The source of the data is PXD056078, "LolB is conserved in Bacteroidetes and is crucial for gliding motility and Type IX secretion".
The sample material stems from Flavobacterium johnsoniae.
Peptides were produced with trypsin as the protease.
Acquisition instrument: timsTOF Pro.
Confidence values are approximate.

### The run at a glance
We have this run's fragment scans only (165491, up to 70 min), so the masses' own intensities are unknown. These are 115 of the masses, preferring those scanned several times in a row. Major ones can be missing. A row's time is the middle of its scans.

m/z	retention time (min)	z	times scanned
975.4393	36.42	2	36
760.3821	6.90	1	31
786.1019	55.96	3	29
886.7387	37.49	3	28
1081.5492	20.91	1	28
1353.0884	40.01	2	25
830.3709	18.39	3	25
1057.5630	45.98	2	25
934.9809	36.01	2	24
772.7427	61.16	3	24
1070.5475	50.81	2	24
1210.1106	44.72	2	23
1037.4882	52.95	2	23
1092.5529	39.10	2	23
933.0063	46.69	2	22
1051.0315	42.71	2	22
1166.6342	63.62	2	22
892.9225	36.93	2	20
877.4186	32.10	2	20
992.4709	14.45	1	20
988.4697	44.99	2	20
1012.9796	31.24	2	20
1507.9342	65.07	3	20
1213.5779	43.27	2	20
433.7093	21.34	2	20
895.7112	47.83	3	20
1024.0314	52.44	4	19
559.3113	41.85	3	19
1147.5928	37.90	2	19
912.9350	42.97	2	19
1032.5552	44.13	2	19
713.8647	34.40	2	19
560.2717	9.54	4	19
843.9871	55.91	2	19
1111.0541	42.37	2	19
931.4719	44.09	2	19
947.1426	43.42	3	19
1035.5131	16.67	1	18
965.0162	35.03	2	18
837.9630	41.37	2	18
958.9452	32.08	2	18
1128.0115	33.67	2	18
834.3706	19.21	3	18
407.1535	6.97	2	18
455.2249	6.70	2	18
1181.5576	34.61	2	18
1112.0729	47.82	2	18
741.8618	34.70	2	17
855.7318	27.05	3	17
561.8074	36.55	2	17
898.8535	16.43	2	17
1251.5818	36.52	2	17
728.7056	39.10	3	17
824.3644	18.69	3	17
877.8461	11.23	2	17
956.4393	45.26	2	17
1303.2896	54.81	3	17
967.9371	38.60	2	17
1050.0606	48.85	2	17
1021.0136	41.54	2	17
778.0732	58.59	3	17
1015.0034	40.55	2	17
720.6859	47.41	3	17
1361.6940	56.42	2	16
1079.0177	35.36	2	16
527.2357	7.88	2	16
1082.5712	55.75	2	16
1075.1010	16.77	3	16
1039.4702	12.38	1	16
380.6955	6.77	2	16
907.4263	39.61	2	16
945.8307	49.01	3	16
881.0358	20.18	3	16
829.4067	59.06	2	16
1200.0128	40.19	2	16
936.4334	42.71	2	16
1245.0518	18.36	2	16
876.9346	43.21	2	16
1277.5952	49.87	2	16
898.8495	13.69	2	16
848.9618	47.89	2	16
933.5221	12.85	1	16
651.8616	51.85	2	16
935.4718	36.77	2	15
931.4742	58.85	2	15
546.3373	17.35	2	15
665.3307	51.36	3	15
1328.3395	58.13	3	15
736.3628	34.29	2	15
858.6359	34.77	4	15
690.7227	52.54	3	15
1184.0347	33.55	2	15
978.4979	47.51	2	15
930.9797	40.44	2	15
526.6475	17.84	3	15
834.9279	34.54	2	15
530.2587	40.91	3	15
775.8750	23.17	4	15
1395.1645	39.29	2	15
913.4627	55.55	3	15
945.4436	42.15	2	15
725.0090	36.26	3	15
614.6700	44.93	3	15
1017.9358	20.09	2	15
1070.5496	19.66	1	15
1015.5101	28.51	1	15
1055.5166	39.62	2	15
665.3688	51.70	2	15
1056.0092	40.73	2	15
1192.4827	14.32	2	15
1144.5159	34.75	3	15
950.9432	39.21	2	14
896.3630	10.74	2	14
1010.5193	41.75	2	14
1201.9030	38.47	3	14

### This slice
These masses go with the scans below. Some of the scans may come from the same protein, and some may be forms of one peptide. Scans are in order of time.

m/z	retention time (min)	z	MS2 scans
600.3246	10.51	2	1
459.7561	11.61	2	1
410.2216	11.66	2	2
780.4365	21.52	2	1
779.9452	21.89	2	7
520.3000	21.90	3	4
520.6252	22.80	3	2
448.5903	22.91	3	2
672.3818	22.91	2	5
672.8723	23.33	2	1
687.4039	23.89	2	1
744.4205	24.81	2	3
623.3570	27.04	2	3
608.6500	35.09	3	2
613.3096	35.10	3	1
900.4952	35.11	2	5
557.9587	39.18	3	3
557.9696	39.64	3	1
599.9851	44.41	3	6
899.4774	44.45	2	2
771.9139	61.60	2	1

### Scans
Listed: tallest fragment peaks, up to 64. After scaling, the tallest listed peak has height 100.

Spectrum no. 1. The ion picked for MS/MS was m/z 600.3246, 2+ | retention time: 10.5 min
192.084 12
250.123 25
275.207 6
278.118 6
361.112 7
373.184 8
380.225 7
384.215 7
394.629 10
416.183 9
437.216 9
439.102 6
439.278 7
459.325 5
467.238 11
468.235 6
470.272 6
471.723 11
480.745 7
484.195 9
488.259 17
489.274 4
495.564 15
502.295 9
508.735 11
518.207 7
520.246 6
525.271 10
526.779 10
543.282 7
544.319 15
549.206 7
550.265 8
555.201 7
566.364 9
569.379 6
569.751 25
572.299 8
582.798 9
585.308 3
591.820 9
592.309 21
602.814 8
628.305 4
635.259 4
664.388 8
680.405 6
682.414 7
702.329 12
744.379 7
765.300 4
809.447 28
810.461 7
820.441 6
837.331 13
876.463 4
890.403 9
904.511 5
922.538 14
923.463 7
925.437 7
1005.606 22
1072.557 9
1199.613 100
Call: NYIENKYKK (almost certain)
From: Surface antigen (D15) (Fjoh_1690, A5FJ90)
Assignments: y6 809.447, a2 250.123, y7 922.538, y4 566.364, b3-H2O 373.184, b7 925.437, b2 278.118, y2 275.207, b4 520.246, y5 680.405, y7-H2O 904.511

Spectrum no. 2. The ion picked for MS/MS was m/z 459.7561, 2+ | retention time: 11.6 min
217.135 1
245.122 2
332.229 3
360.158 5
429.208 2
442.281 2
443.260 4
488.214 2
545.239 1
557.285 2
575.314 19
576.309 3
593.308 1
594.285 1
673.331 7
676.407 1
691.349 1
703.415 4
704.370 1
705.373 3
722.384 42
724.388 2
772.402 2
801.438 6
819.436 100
Call: VPFDQGKK (almost certain)
From: Surface antigen (D15) (Fjoh_1690, A5FJ90)
Assignments: y7 819.436, y6 722.384, y5 575.314, PFDQGK internal 673.331, PFD internal 360.158, y4-NH3 443.260, y3 332.229, b7 772.402, PFDQ internal 488.214, DQGK internal 429.208, y6-H2O 704.370, PFDQG internal 545.239

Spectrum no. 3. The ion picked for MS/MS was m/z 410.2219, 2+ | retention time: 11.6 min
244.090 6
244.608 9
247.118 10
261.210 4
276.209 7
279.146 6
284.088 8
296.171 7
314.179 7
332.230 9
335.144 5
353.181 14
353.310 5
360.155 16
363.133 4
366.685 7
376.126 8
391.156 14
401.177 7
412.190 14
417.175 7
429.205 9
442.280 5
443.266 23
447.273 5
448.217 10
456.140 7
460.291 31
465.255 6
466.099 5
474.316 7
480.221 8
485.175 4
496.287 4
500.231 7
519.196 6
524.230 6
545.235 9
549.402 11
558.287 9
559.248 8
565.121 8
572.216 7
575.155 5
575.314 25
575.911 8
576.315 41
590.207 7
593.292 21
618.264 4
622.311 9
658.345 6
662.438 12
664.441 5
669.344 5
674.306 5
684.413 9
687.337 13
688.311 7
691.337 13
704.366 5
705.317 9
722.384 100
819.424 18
Against scan 2, this peptide measures about 99.07 Da lighter. Shared peaks include scan 2's y3, y5 and y6.
Call: PFDQGKK (almost certain)
From: Surface antigen (D15) (Fjoh_1690, A5FJ90)
Assignments: y6 722.384, y4 460.291, y5 575.314, y4-NH3 443.266, b3 360.155, y6-NH3(2+) 353.181, y5-NH3 558.287, y3 332.230, b5 545.235, y4-H2O 442.280, y6-H2O 704.366

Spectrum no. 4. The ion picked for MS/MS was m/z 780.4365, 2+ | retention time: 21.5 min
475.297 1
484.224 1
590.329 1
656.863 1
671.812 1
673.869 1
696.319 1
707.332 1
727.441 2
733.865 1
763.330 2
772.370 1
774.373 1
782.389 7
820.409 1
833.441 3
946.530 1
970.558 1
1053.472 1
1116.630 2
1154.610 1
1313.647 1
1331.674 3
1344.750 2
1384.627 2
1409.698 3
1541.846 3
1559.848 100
Call: SKVEGLIKDN(+0.98)NLTK (more likely than not); else SKVEGLIKDNN(+0.98)LTK (less likely)
From: Surface antigen (D15) (Fjoh_1690, A5FJ90)
Assignments (top candidate): y7 833.441, y12 1344.750, y10 1116.630, b7 727.441, y4 475.297, y8 946.530, b9 970.558, b12(2+) 656.863

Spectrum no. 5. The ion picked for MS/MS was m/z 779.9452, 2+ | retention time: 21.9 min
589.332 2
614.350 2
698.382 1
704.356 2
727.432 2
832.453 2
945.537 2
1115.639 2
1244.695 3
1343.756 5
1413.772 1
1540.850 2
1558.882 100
Call: SKVEGLIKDNNLTK (almost certain)
From: Surface antigen (D15) (Fjoh_1690, A5FJ90)
Assignments: parent 1558.882, y12 1343.756, y11 1244.695, y7 832.453, y8 945.537, y10 1115.639, y5 589.332, b6 614.350, y6 704.356, b7 727.432, b13-NH3(2+) 698.382

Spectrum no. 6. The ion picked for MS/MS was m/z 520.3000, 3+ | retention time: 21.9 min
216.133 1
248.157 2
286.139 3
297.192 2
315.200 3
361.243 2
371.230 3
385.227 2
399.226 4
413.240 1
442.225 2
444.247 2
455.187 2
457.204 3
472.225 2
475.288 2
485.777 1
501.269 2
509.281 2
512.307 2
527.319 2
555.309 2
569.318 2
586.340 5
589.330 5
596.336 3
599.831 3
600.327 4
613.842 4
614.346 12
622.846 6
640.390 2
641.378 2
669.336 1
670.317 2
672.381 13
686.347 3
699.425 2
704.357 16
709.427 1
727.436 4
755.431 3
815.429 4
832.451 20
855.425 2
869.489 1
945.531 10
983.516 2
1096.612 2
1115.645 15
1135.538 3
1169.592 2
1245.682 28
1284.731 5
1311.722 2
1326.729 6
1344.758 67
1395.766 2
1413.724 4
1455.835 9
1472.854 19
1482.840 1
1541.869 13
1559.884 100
Same neutral mass as scan 5, in a different charge state and at about the same time. Shared peaks include scan 5's b6, b7, y5, y6, y7, y8 and y10.
Call: SKVEGLIKDNNLTK (almost certain)
From: Surface antigen (D15) (Fjoh_1690, A5FJ90)
Assignments: y7 832.451, y6 704.357, y10 1115.645, y12(2+) 672.381, b6 614.346, y8 945.531, y11(2+) 622.846, y12-NH3 1326.729, y5 589.330, VEGL internal 399.226, y7-NH3 815.429, y11-H2O(2+) 613.842, b7 727.436, y6-H2O 686.347, VEG internal 286.139, b6-H2O 596.336, b3 315.200, b11(2+) 599.831, DNNL internal 457.204, y2 248.157, b12 1311.722, b3-H2O 297.192, b4 444.247, b13-NH3 1395.766, y4 475.288, y3 361.243, b5 501.269, EGLI internal 413.240, b9(2+) 485.777, b7-H2O 709.427, b2 216.133

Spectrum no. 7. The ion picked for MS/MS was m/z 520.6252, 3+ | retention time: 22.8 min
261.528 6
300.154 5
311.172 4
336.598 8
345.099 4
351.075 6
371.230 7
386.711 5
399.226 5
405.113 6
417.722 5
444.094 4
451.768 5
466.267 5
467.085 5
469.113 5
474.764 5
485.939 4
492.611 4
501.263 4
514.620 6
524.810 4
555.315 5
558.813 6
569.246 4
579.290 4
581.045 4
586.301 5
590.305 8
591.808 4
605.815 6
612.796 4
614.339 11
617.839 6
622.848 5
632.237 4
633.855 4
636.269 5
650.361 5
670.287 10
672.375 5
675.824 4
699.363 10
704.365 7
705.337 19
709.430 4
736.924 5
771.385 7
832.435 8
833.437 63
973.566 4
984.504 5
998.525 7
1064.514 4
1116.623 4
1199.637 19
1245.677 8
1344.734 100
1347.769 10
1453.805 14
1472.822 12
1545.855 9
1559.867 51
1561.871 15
Against scan 6, this peptide measures about 0.98 Da heavier. Recurring here: that scan's b5 and b6. Shifted by that mass: that scan's y5 to 590.305, y6 to 705.337, y7 to 833.437, y10 to 1116.623.
Call: SKVEGLIKDNN(+0.98)LTK (about even); else SKVEGLIKDN(+0.98)NLTK (about even)
From: Surface antigen (D15) (Fjoh_1690, A5FJ90)
Assignments (top candidate): y12 1344.734, y7 833.437, parent 1559.867, y6 705.337, b11 1199.637, y13 1472.822, b6 614.339, y11 1245.677, y5 590.305, parent-H2O(3+) 514.620, y10(2+) 558.813, y13(2+) 736.924, EGL internal 300.154, b5 501.263, b11-NH3(2+) 591.808, b7-H2O 709.430, y10 1116.623

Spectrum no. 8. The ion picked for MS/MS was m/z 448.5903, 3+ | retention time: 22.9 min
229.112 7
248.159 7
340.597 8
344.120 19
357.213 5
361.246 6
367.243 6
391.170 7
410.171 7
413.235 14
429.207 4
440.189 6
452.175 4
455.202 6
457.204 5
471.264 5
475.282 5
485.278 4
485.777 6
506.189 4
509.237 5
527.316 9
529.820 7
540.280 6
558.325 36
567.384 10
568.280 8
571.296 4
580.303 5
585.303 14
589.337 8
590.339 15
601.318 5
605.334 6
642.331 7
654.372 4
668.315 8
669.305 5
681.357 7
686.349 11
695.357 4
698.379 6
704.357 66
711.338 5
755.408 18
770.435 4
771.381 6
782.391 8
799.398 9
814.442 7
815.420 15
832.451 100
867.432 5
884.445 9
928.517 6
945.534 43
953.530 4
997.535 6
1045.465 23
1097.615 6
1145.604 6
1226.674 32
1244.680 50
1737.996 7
Compared with scan 5, the neutral mass is about 215.13 Da lighter. The peaks in common include scan 5's y5, y6, y7, y8 and y11.
Call: VEGLIKDNNLTK (almost certain)
From: Surface antigen (D15) (Fjoh_1690, A5FJ90)
Assignments: y7 832.451, y6 704.357, y11 1244.680, y8 945.534, y10(2+) 558.325, y11-H2O 1226.674, DNN internal 344.120, y7-NH3 815.420, y6-H2O 686.349, y5 589.337, y7-H2O 814.442, y9(2+) 529.820, y2 248.159, y10-H2O 1097.615, y3 361.246, y8-NH3 928.517, b10-NH3(2+) 540.280, y4 475.282, IKD internal 357.213, DNNL internal 457.204

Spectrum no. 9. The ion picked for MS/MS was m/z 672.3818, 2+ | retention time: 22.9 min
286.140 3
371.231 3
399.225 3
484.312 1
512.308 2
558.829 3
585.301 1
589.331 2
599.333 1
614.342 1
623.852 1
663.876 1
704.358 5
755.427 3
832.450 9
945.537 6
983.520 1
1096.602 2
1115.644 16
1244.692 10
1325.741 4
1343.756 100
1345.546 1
Same neutral mass as scan 8, at another charge and at about the same time. Shared peaks include that scan's y5, y6, y7, y8 and y11.
Call: VEGLIKDNNLTK (almost certain)
From: Surface antigen (D15) (Fjoh_1690, A5FJ90)
Assignments: parent 1343.756, y10 1115.644, y11 1244.692, y7 832.450, y8 945.537, y6 704.358, b7 755.427, b4 399.225, b3 286.140, a4 371.231, y5 589.331, b10 1096.602, b5 512.308, b9 983.520, a5 484.312, b11(2+) 599.333

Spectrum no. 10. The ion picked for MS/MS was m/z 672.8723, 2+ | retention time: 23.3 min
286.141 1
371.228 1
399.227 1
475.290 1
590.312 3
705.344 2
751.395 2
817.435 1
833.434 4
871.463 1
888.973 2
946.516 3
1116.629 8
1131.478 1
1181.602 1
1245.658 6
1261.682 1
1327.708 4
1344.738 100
Against scan 8, the neutral mass is about 0.98 Da heavier. Shared peaks include that scan's y4. Shifted by that mass: scan 8's y5 to 590.312, y6 to 705.344, y7 to 833.434, y8 to 946.516, y11 to 1245.658.
Call: VEGLIKDN(+0.98)NLTK (highly likely)
From: Surface antigen (D15) (Fjoh_1690, A5FJ90)
Assignments: parent 1344.738, y10 1116.629, y11 1245.658, y7 833.434, y5 590.312, y8 946.516, y6 705.344, b4 399.227, b3 286.141, y4 475.290, b11-NH3 1181.602, a4 371.228

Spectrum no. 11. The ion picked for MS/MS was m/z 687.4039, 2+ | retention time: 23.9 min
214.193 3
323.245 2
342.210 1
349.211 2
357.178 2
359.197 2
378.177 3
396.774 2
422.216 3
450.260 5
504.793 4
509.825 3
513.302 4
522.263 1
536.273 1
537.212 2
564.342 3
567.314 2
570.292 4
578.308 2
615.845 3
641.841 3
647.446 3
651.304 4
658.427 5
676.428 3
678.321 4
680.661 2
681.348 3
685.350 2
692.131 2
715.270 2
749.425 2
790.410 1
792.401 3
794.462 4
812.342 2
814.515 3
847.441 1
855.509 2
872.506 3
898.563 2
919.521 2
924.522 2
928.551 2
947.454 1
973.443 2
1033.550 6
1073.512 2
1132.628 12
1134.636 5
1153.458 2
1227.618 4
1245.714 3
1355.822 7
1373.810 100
Call: KIVNENLITTTK (almost certain)
From: Surface antigen (D15) (Fjoh_1690, A5FJ90)
Assignments: parent 1373.810, y10 1132.628, y9 1033.550, y4 450.260, b9(2+) 513.302, b9-NH3(2+) 504.793, y6 676.428, a2 214.193, y11 1245.714, y8 919.521, y3 349.211, b5-NH3 567.314, b3-H2O 323.245

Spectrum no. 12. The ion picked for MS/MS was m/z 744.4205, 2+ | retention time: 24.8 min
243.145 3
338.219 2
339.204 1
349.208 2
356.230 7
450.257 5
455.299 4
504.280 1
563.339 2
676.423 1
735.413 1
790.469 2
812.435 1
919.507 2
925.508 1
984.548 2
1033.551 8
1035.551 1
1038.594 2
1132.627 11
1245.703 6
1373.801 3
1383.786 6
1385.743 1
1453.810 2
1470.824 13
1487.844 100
Against scan 11, this peptide measures about 114.03 Da heavier. The peaks in common include that scan's y3, y4, y6, y8, y9, y10 and y11.
Call: NKIVNENLITTTK (almost certain)
From: Surface antigen (D15) (Fjoh_1690, A5FJ90)
Assignments: parent 1487.844, y10 1132.627, y9 1033.551, b3 356.230, y11 1245.703, y4 450.257, b4 455.299, y12 1373.801, b2 243.145, b3-H2O 338.219, y8 919.507, y7 790.469, y5 563.339, y3 349.208, b9 1038.594, b8 925.508, b7 812.435, y6 676.423, b3-NH3 339.204, parent-H2O(2+) 735.413

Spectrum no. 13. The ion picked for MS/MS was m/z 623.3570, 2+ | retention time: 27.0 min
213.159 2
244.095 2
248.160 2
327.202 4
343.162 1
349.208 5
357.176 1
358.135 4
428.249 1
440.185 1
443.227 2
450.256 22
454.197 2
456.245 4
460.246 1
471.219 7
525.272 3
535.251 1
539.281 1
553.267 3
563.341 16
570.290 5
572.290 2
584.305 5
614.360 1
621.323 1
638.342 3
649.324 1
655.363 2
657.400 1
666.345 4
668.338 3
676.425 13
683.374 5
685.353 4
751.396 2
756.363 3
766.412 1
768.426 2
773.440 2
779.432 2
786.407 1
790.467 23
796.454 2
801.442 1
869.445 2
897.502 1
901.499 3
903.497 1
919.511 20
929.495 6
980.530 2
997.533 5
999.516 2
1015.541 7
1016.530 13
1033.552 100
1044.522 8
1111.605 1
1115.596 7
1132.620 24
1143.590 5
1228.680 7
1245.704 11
Relative to scan 11, the neutral mass is about 128.09 Da lighter. Recurring here: scan 11's y3, y4, y6, y8, y9 and y10.
Call: IVNENLITTTK (almost certain)
From: Surface antigen (D15) (Fjoh_1690, A5FJ90)
Assignments: y9 1033.552, y10 1132.620, y7 790.467, y4 450.256, y8 919.511, y5 563.341, y9-NH3 1016.530, y6 676.425, parent 1245.704, y9-H2O 1015.541, NENL internal 471.219, y10-NH3 1115.596, y3 349.208, b6 683.374, b5 570.290, NEN internal 358.135, b3 327.202, b4 456.245, b6-NH3 666.345, y8-H2O 901.499, b5-NH3 553.267, NE internal 244.095, b9-H2O 980.530, y7-NH3 773.440, b2 213.159, b7-NH3 779.432, y2 248.160, b7 796.454, VNE internal 343.162, ENL internal 357.176, a4 428.249, b8 897.502

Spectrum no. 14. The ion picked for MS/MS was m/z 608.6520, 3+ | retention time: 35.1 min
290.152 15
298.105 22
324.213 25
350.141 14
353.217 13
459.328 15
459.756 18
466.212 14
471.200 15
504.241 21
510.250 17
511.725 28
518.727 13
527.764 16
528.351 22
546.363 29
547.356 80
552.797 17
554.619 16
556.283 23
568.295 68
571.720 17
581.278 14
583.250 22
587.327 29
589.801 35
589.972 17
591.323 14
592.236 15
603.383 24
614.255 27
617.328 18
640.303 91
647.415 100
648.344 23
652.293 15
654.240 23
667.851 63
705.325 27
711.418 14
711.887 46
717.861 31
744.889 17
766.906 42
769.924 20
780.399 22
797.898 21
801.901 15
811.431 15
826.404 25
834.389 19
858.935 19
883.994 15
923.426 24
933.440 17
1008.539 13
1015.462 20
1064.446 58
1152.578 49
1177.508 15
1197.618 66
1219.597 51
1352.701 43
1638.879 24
Call: GQEITVPGEEITSAIKK and an aluminium ion in place of three protons (+23.958 Da), position not fixed by the fragments (less likely)
From: Surface antigen (D15) (Fjoh_1690, A5FJ90), if the peptide is right
Assignments: y6 647.415, b10 1064.446, y5 546.363, y6(2+) 324.213, y15 1638.879, y5-H2O 528.351, y4 459.328, y15-NH3(2+) 811.431, b6 652.293

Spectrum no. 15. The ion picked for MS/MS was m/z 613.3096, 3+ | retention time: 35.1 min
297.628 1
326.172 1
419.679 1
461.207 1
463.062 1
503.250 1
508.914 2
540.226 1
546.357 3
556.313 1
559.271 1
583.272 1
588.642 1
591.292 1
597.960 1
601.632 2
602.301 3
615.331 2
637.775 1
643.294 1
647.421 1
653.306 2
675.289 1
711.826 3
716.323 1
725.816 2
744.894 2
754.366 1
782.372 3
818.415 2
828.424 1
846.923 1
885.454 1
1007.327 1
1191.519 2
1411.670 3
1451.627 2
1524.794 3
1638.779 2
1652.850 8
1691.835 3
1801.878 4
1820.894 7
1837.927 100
Call: unknown

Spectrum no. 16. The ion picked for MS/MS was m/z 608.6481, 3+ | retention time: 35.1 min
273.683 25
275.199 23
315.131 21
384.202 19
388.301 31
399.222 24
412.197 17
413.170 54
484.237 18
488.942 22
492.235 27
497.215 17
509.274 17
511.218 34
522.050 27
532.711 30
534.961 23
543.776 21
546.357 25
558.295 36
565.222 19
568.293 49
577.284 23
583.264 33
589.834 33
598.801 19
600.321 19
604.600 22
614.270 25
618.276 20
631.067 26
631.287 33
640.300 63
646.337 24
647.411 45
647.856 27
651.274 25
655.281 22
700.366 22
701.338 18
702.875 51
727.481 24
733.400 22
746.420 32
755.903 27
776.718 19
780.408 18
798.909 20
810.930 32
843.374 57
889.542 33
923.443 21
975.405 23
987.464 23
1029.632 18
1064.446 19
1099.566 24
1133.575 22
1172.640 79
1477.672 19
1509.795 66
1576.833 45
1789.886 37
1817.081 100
Call: GQEITVPGEEITSAIKK and an aluminium ion in place of three protons (+23.958 Da), position not fixed by the fragments (about even)
From: Surface antigen (D15) (Fjoh_1690, A5FJ90), if the peptide is right
Assignments: y14 1509.795, y6 647.411, y8 889.542, y15-H2O(2+) 810.930, y5(2+) 273.683, y5 546.357, y10 1099.566, b3 315.131, y11(2+) 598.801, b10 1064.446

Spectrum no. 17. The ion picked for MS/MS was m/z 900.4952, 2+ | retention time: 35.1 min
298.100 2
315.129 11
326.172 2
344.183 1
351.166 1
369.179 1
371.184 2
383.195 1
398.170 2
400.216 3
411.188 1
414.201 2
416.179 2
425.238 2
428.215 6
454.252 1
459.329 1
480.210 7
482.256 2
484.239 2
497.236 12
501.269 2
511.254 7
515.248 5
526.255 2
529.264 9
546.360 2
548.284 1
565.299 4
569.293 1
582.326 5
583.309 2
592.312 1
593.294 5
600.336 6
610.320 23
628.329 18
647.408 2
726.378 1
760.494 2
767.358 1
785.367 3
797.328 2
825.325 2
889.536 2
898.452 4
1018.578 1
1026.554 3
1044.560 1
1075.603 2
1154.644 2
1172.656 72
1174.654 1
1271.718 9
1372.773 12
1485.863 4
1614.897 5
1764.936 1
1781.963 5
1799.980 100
Call: GQEITVPGEEITSAIKK (almost certain)
From: Surface antigen (D15) (Fjoh_1690, A5FJ90)
Assignments: parent 1799.980, y11 1172.656, b6-H2O 610.320, b6 628.329, y13 1372.773, b3 315.129, b5 529.264, y12 1271.718, b5-H2O 511.254, a6 600.336, b4 428.215, y15 1614.897, y14 1485.863, y10 1075.603, a5 501.269, y8 889.536, EIT-H2O internal 326.172, y6 647.408, y7 760.494, y11-H2O 1154.644, PGEEI internal 526.255, b3-NH3 298.100, y5 546.360, b4-NH3 411.188, EIT internal 344.183, VPGE internal 383.195, y4 459.329, y9 1018.578

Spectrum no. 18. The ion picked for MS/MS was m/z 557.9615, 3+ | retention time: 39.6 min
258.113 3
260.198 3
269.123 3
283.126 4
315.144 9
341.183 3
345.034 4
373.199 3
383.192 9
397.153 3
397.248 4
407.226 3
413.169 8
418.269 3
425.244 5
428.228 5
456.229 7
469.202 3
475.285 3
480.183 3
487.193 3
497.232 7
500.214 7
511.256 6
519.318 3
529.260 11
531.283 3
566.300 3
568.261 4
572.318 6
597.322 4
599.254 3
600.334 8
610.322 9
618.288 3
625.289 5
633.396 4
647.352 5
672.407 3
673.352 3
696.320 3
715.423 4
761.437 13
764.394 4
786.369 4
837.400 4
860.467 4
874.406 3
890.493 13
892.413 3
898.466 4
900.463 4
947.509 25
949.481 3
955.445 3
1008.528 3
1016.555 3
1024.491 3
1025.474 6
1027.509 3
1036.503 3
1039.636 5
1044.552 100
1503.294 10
Compared with scan 17, the neutral mass is about 128.11 Da lighter. Recurring here: scan 17's b5. Moved by the same mass: scan 17's y8 to 761.437 (y7 here), y10 to 947.509 (y9 here), y11 to 1044.552 (y10 here).
Call: GQEITVPGEEITSAIK (almost certain)
From: Surface antigen (D15) (Fjoh_1690, A5FJ90)
Assignments: y10 1044.552, y9 947.509, y8 890.493, y7 761.437, b5 529.260, b6-H2O 610.322, VPGE internal 383.192, PGEE internal 413.169, y11(2+) 572.318, b5-H2O 511.256, b8-H2O 764.394, y4 418.269, y2 260.198, y5 519.318

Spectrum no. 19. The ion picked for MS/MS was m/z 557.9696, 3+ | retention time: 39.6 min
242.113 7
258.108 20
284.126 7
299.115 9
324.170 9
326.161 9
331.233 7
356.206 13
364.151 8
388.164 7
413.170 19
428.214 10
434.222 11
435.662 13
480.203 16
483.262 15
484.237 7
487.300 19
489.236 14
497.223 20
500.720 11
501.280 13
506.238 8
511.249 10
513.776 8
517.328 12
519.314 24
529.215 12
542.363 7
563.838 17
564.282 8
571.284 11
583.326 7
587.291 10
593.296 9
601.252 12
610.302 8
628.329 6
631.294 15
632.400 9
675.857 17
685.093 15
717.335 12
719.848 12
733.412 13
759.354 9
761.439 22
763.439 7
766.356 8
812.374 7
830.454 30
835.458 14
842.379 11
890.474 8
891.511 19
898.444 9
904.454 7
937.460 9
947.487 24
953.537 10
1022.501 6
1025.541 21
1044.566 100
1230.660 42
The same precursor as scan 18 and at about the same time. Shared peaks include scan 18's y5, y7, y8 and y10.
Call: GQEITVPGEEITSAIK (almost certain)
From: Surface antigen (D15) (Fjoh_1690, A5FJ90)
Assignments: y10 1044.566, y5 519.314, y7 761.439, b4 428.214, b5-H2O 511.249, y6 632.400, y8 890.474, y10-H2O(2+) 513.776, y3 331.233, PGE internal 284.126, b6 628.329

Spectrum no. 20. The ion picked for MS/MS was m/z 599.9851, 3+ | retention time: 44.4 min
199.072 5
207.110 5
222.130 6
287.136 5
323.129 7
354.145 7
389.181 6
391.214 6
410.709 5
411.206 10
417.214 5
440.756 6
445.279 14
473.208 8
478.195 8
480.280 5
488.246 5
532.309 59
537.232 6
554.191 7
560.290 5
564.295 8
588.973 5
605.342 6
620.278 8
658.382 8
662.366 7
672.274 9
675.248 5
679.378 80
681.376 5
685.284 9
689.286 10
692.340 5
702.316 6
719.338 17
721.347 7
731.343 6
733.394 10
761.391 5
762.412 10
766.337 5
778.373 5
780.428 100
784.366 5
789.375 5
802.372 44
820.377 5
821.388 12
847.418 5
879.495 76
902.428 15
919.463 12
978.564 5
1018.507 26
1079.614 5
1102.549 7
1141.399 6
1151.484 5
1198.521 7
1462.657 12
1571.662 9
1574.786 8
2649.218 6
Call: ISFNEQTVVTFSGLQK (highly likely)
From: Surface antigen (D15) (Fjoh_1690, A5FJ90)
Assignments: y7 780.428, y6 679.378, y8 879.495, y5 532.309, b7-H2O 802.372, b6 719.338, b8-NH3 902.428, y4 445.279, b8 919.463, y7-H2O 762.412, SFNE internal 478.195, b10-NH3 1102.549, b6-NH3 702.316, y9 978.564, y10 1079.614, b7 820.377

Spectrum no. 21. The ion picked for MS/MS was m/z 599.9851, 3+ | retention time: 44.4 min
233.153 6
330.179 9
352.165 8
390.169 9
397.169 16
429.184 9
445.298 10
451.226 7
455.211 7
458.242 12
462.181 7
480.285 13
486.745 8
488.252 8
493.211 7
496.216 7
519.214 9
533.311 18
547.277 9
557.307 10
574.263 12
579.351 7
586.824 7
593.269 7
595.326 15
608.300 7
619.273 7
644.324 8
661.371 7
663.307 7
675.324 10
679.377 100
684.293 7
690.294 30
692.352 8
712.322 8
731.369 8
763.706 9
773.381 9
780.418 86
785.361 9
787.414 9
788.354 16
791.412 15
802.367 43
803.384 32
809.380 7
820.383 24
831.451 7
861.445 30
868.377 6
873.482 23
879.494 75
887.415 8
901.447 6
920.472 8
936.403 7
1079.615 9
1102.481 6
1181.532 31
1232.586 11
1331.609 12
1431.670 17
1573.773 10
Same precursor as scan 20 and at about the same time. Shared peaks include scan 20's b7, y6, y7, y8 and y10.
Call: ISFNEQTVVTFSGLQK (highly likely)
From: Surface antigen (D15) (Fjoh_1690, A5FJ90)
Assignments: y6 679.377, y7 780.418, y8 879.494, b7-H2O 802.367, b7 820.383, y11-H2O(2+) 595.326, b3-H2O 330.179, y10 1079.615, y6-H2O 661.371, b8-H2O 901.447

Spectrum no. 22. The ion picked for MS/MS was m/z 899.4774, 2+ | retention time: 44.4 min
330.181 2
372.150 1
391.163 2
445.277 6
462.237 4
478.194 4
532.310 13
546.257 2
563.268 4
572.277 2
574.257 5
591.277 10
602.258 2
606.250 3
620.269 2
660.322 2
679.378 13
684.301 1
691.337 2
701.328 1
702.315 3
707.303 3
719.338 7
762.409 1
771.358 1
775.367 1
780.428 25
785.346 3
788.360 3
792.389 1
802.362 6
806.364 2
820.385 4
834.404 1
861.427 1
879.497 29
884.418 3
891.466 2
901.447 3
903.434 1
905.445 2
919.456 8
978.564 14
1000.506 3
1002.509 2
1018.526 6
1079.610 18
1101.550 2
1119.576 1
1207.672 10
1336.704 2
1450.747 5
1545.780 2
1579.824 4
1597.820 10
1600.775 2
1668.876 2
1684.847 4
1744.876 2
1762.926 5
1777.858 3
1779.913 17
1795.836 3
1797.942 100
The same neutral mass as scan 20, in a different charge state and at about the same time. Recurring here: scan 20's b8, y4, y5, y6, y7, y8, y9 and y10.
Call: ISFNEQTVVTFSGLQK (almost certain)
From: Surface antigen (D15) (Fjoh_1690, A5FJ90)
Assignments: parent 1797.942, y8 879.497, y7 780.428, y10 1079.610, y9 978.564, y5 532.310, y6 679.378, y14 1597.820, y11 1207.672, b5 591.277, b8 919.456, b6 719.338, b9 1018.526, y4 445.277, b5-NH3 574.257, y13 1450.747, b4 462.237, y15 1684.847, b7 820.385, y14-H2O 1579.824, SFNE internal 478.194, b8-H2O 901.447, b6-NH3 702.315, b9-H2O 1000.506, y12 1336.704, b3-H2O 330.181, b10-H2O 1101.550, FNE internal 391.163, a7 792.389, b10 1119.576, NEQ internal 372.150, b6-H2O 701.328, y7-H2O 762.409

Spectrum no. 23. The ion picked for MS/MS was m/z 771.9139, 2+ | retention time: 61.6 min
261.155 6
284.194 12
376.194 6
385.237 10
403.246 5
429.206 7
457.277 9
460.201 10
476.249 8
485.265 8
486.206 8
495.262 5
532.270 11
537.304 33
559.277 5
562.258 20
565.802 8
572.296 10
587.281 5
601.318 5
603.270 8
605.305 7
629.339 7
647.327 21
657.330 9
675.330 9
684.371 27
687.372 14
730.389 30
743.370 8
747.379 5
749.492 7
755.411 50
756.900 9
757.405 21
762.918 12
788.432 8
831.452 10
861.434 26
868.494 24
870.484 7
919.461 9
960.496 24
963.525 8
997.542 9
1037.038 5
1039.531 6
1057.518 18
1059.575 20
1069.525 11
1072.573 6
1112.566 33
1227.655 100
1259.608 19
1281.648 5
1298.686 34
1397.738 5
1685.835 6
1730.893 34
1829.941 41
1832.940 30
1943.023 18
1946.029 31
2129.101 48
Call: LGLFDEIAFYINK (almost certain)
From: Surface antigen (D15) (Fjoh_1690, A5FJ90)
Assignments: y6 755.411, y9 1112.566, y4 537.304, y5 684.371, y7 868.494, y10 1259.608, parent-H2O(2+) 762.918, b3 284.194, b6-H2O 657.330, b6 675.330, y8 997.542, b7 788.432, y2 261.155, IAFY internal 495.262
Probably co-isolated: SVGQITAFDVAPAVVMFLGEHK, 3+, precursor 772.73. Ions: y6 730.389, y7 861.434, y8 960.496, y11 1227.655, y12 1298.686, y16 1730.893

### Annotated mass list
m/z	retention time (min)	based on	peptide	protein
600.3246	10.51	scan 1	NYIENKYKK	Surface antigen (D15) (A5FJ90)
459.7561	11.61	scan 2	VPFDQGKK	Surface antigen (D15) (A5FJ90)
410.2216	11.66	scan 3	PFDQGKK	Surface antigen (D15) (A5FJ90)
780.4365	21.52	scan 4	SKVEGLIKDN(+0.98)NLTK (site uncertain)	Surface antigen (D15) (A5FJ90)
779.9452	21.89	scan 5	SKVEGLIKDNNLTK	Surface antigen (D15) (A5FJ90)
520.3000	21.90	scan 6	SKVEGLIKDNNLTK	Surface antigen (D15) (A5FJ90)
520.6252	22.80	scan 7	SKVEGLIKDNN(+0.98)LTK (site uncertain)	Surface antigen (D15) (A5FJ90)
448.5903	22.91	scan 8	VEGLIKDNNLTK	Surface antigen (D15) (A5FJ90)
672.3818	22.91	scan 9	VEGLIKDNNLTK	Surface antigen (D15) (A5FJ90)
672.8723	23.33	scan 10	VEGLIKDN(+0.98)NLTK	Surface antigen (D15) (A5FJ90)
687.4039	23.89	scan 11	KIVNENLITTTK	Surface antigen (D15) (A5FJ90)
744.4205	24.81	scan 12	NKIVNENLITTTK	Surface antigen (D15) (A5FJ90)
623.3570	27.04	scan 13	IVNENLITTTK	Surface antigen (D15) (A5FJ90)
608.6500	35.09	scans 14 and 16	GQEITVPGEEITSAIKK + an aluminium ion in place of three protons (+23.958 Da) (site open) (only a guess)	Surface antigen (D15) (A5FJ90), if the peptide is right
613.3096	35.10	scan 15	not assigned	-
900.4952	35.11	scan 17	GQEITVPGEEITSAIKK	Surface antigen (D15) (A5FJ90)
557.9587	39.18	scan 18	GQEITVPGEEITSAIK	Surface antigen (D15) (A5FJ90)
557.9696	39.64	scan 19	GQEITVPGEEITSAIK	Surface antigen (D15) (A5FJ90)
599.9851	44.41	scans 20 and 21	ISFNEQTVVTFSGLQK	Surface antigen (D15) (A5FJ90)
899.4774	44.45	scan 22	ISFNEQTVVTFSGLQK	Surface antigen (D15) (A5FJ90)
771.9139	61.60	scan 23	LGLFDEIAFYINK	Surface antigen (D15) (A5FJ90)

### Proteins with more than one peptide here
- Scans 1, 2, 3, 4, 5, 6, 7, 8, 9, 10, 11, 12, 13, 17, 18, 19, 20, 21, 22 and 23: 12 peptides of Surface antigen (D15) (Fjoh_1690, A5FJ90). These scans cover residues 28-35, 47-79, 83-95 and 124-159 of its 900 residues. Scans 14 and 16 may belong here too.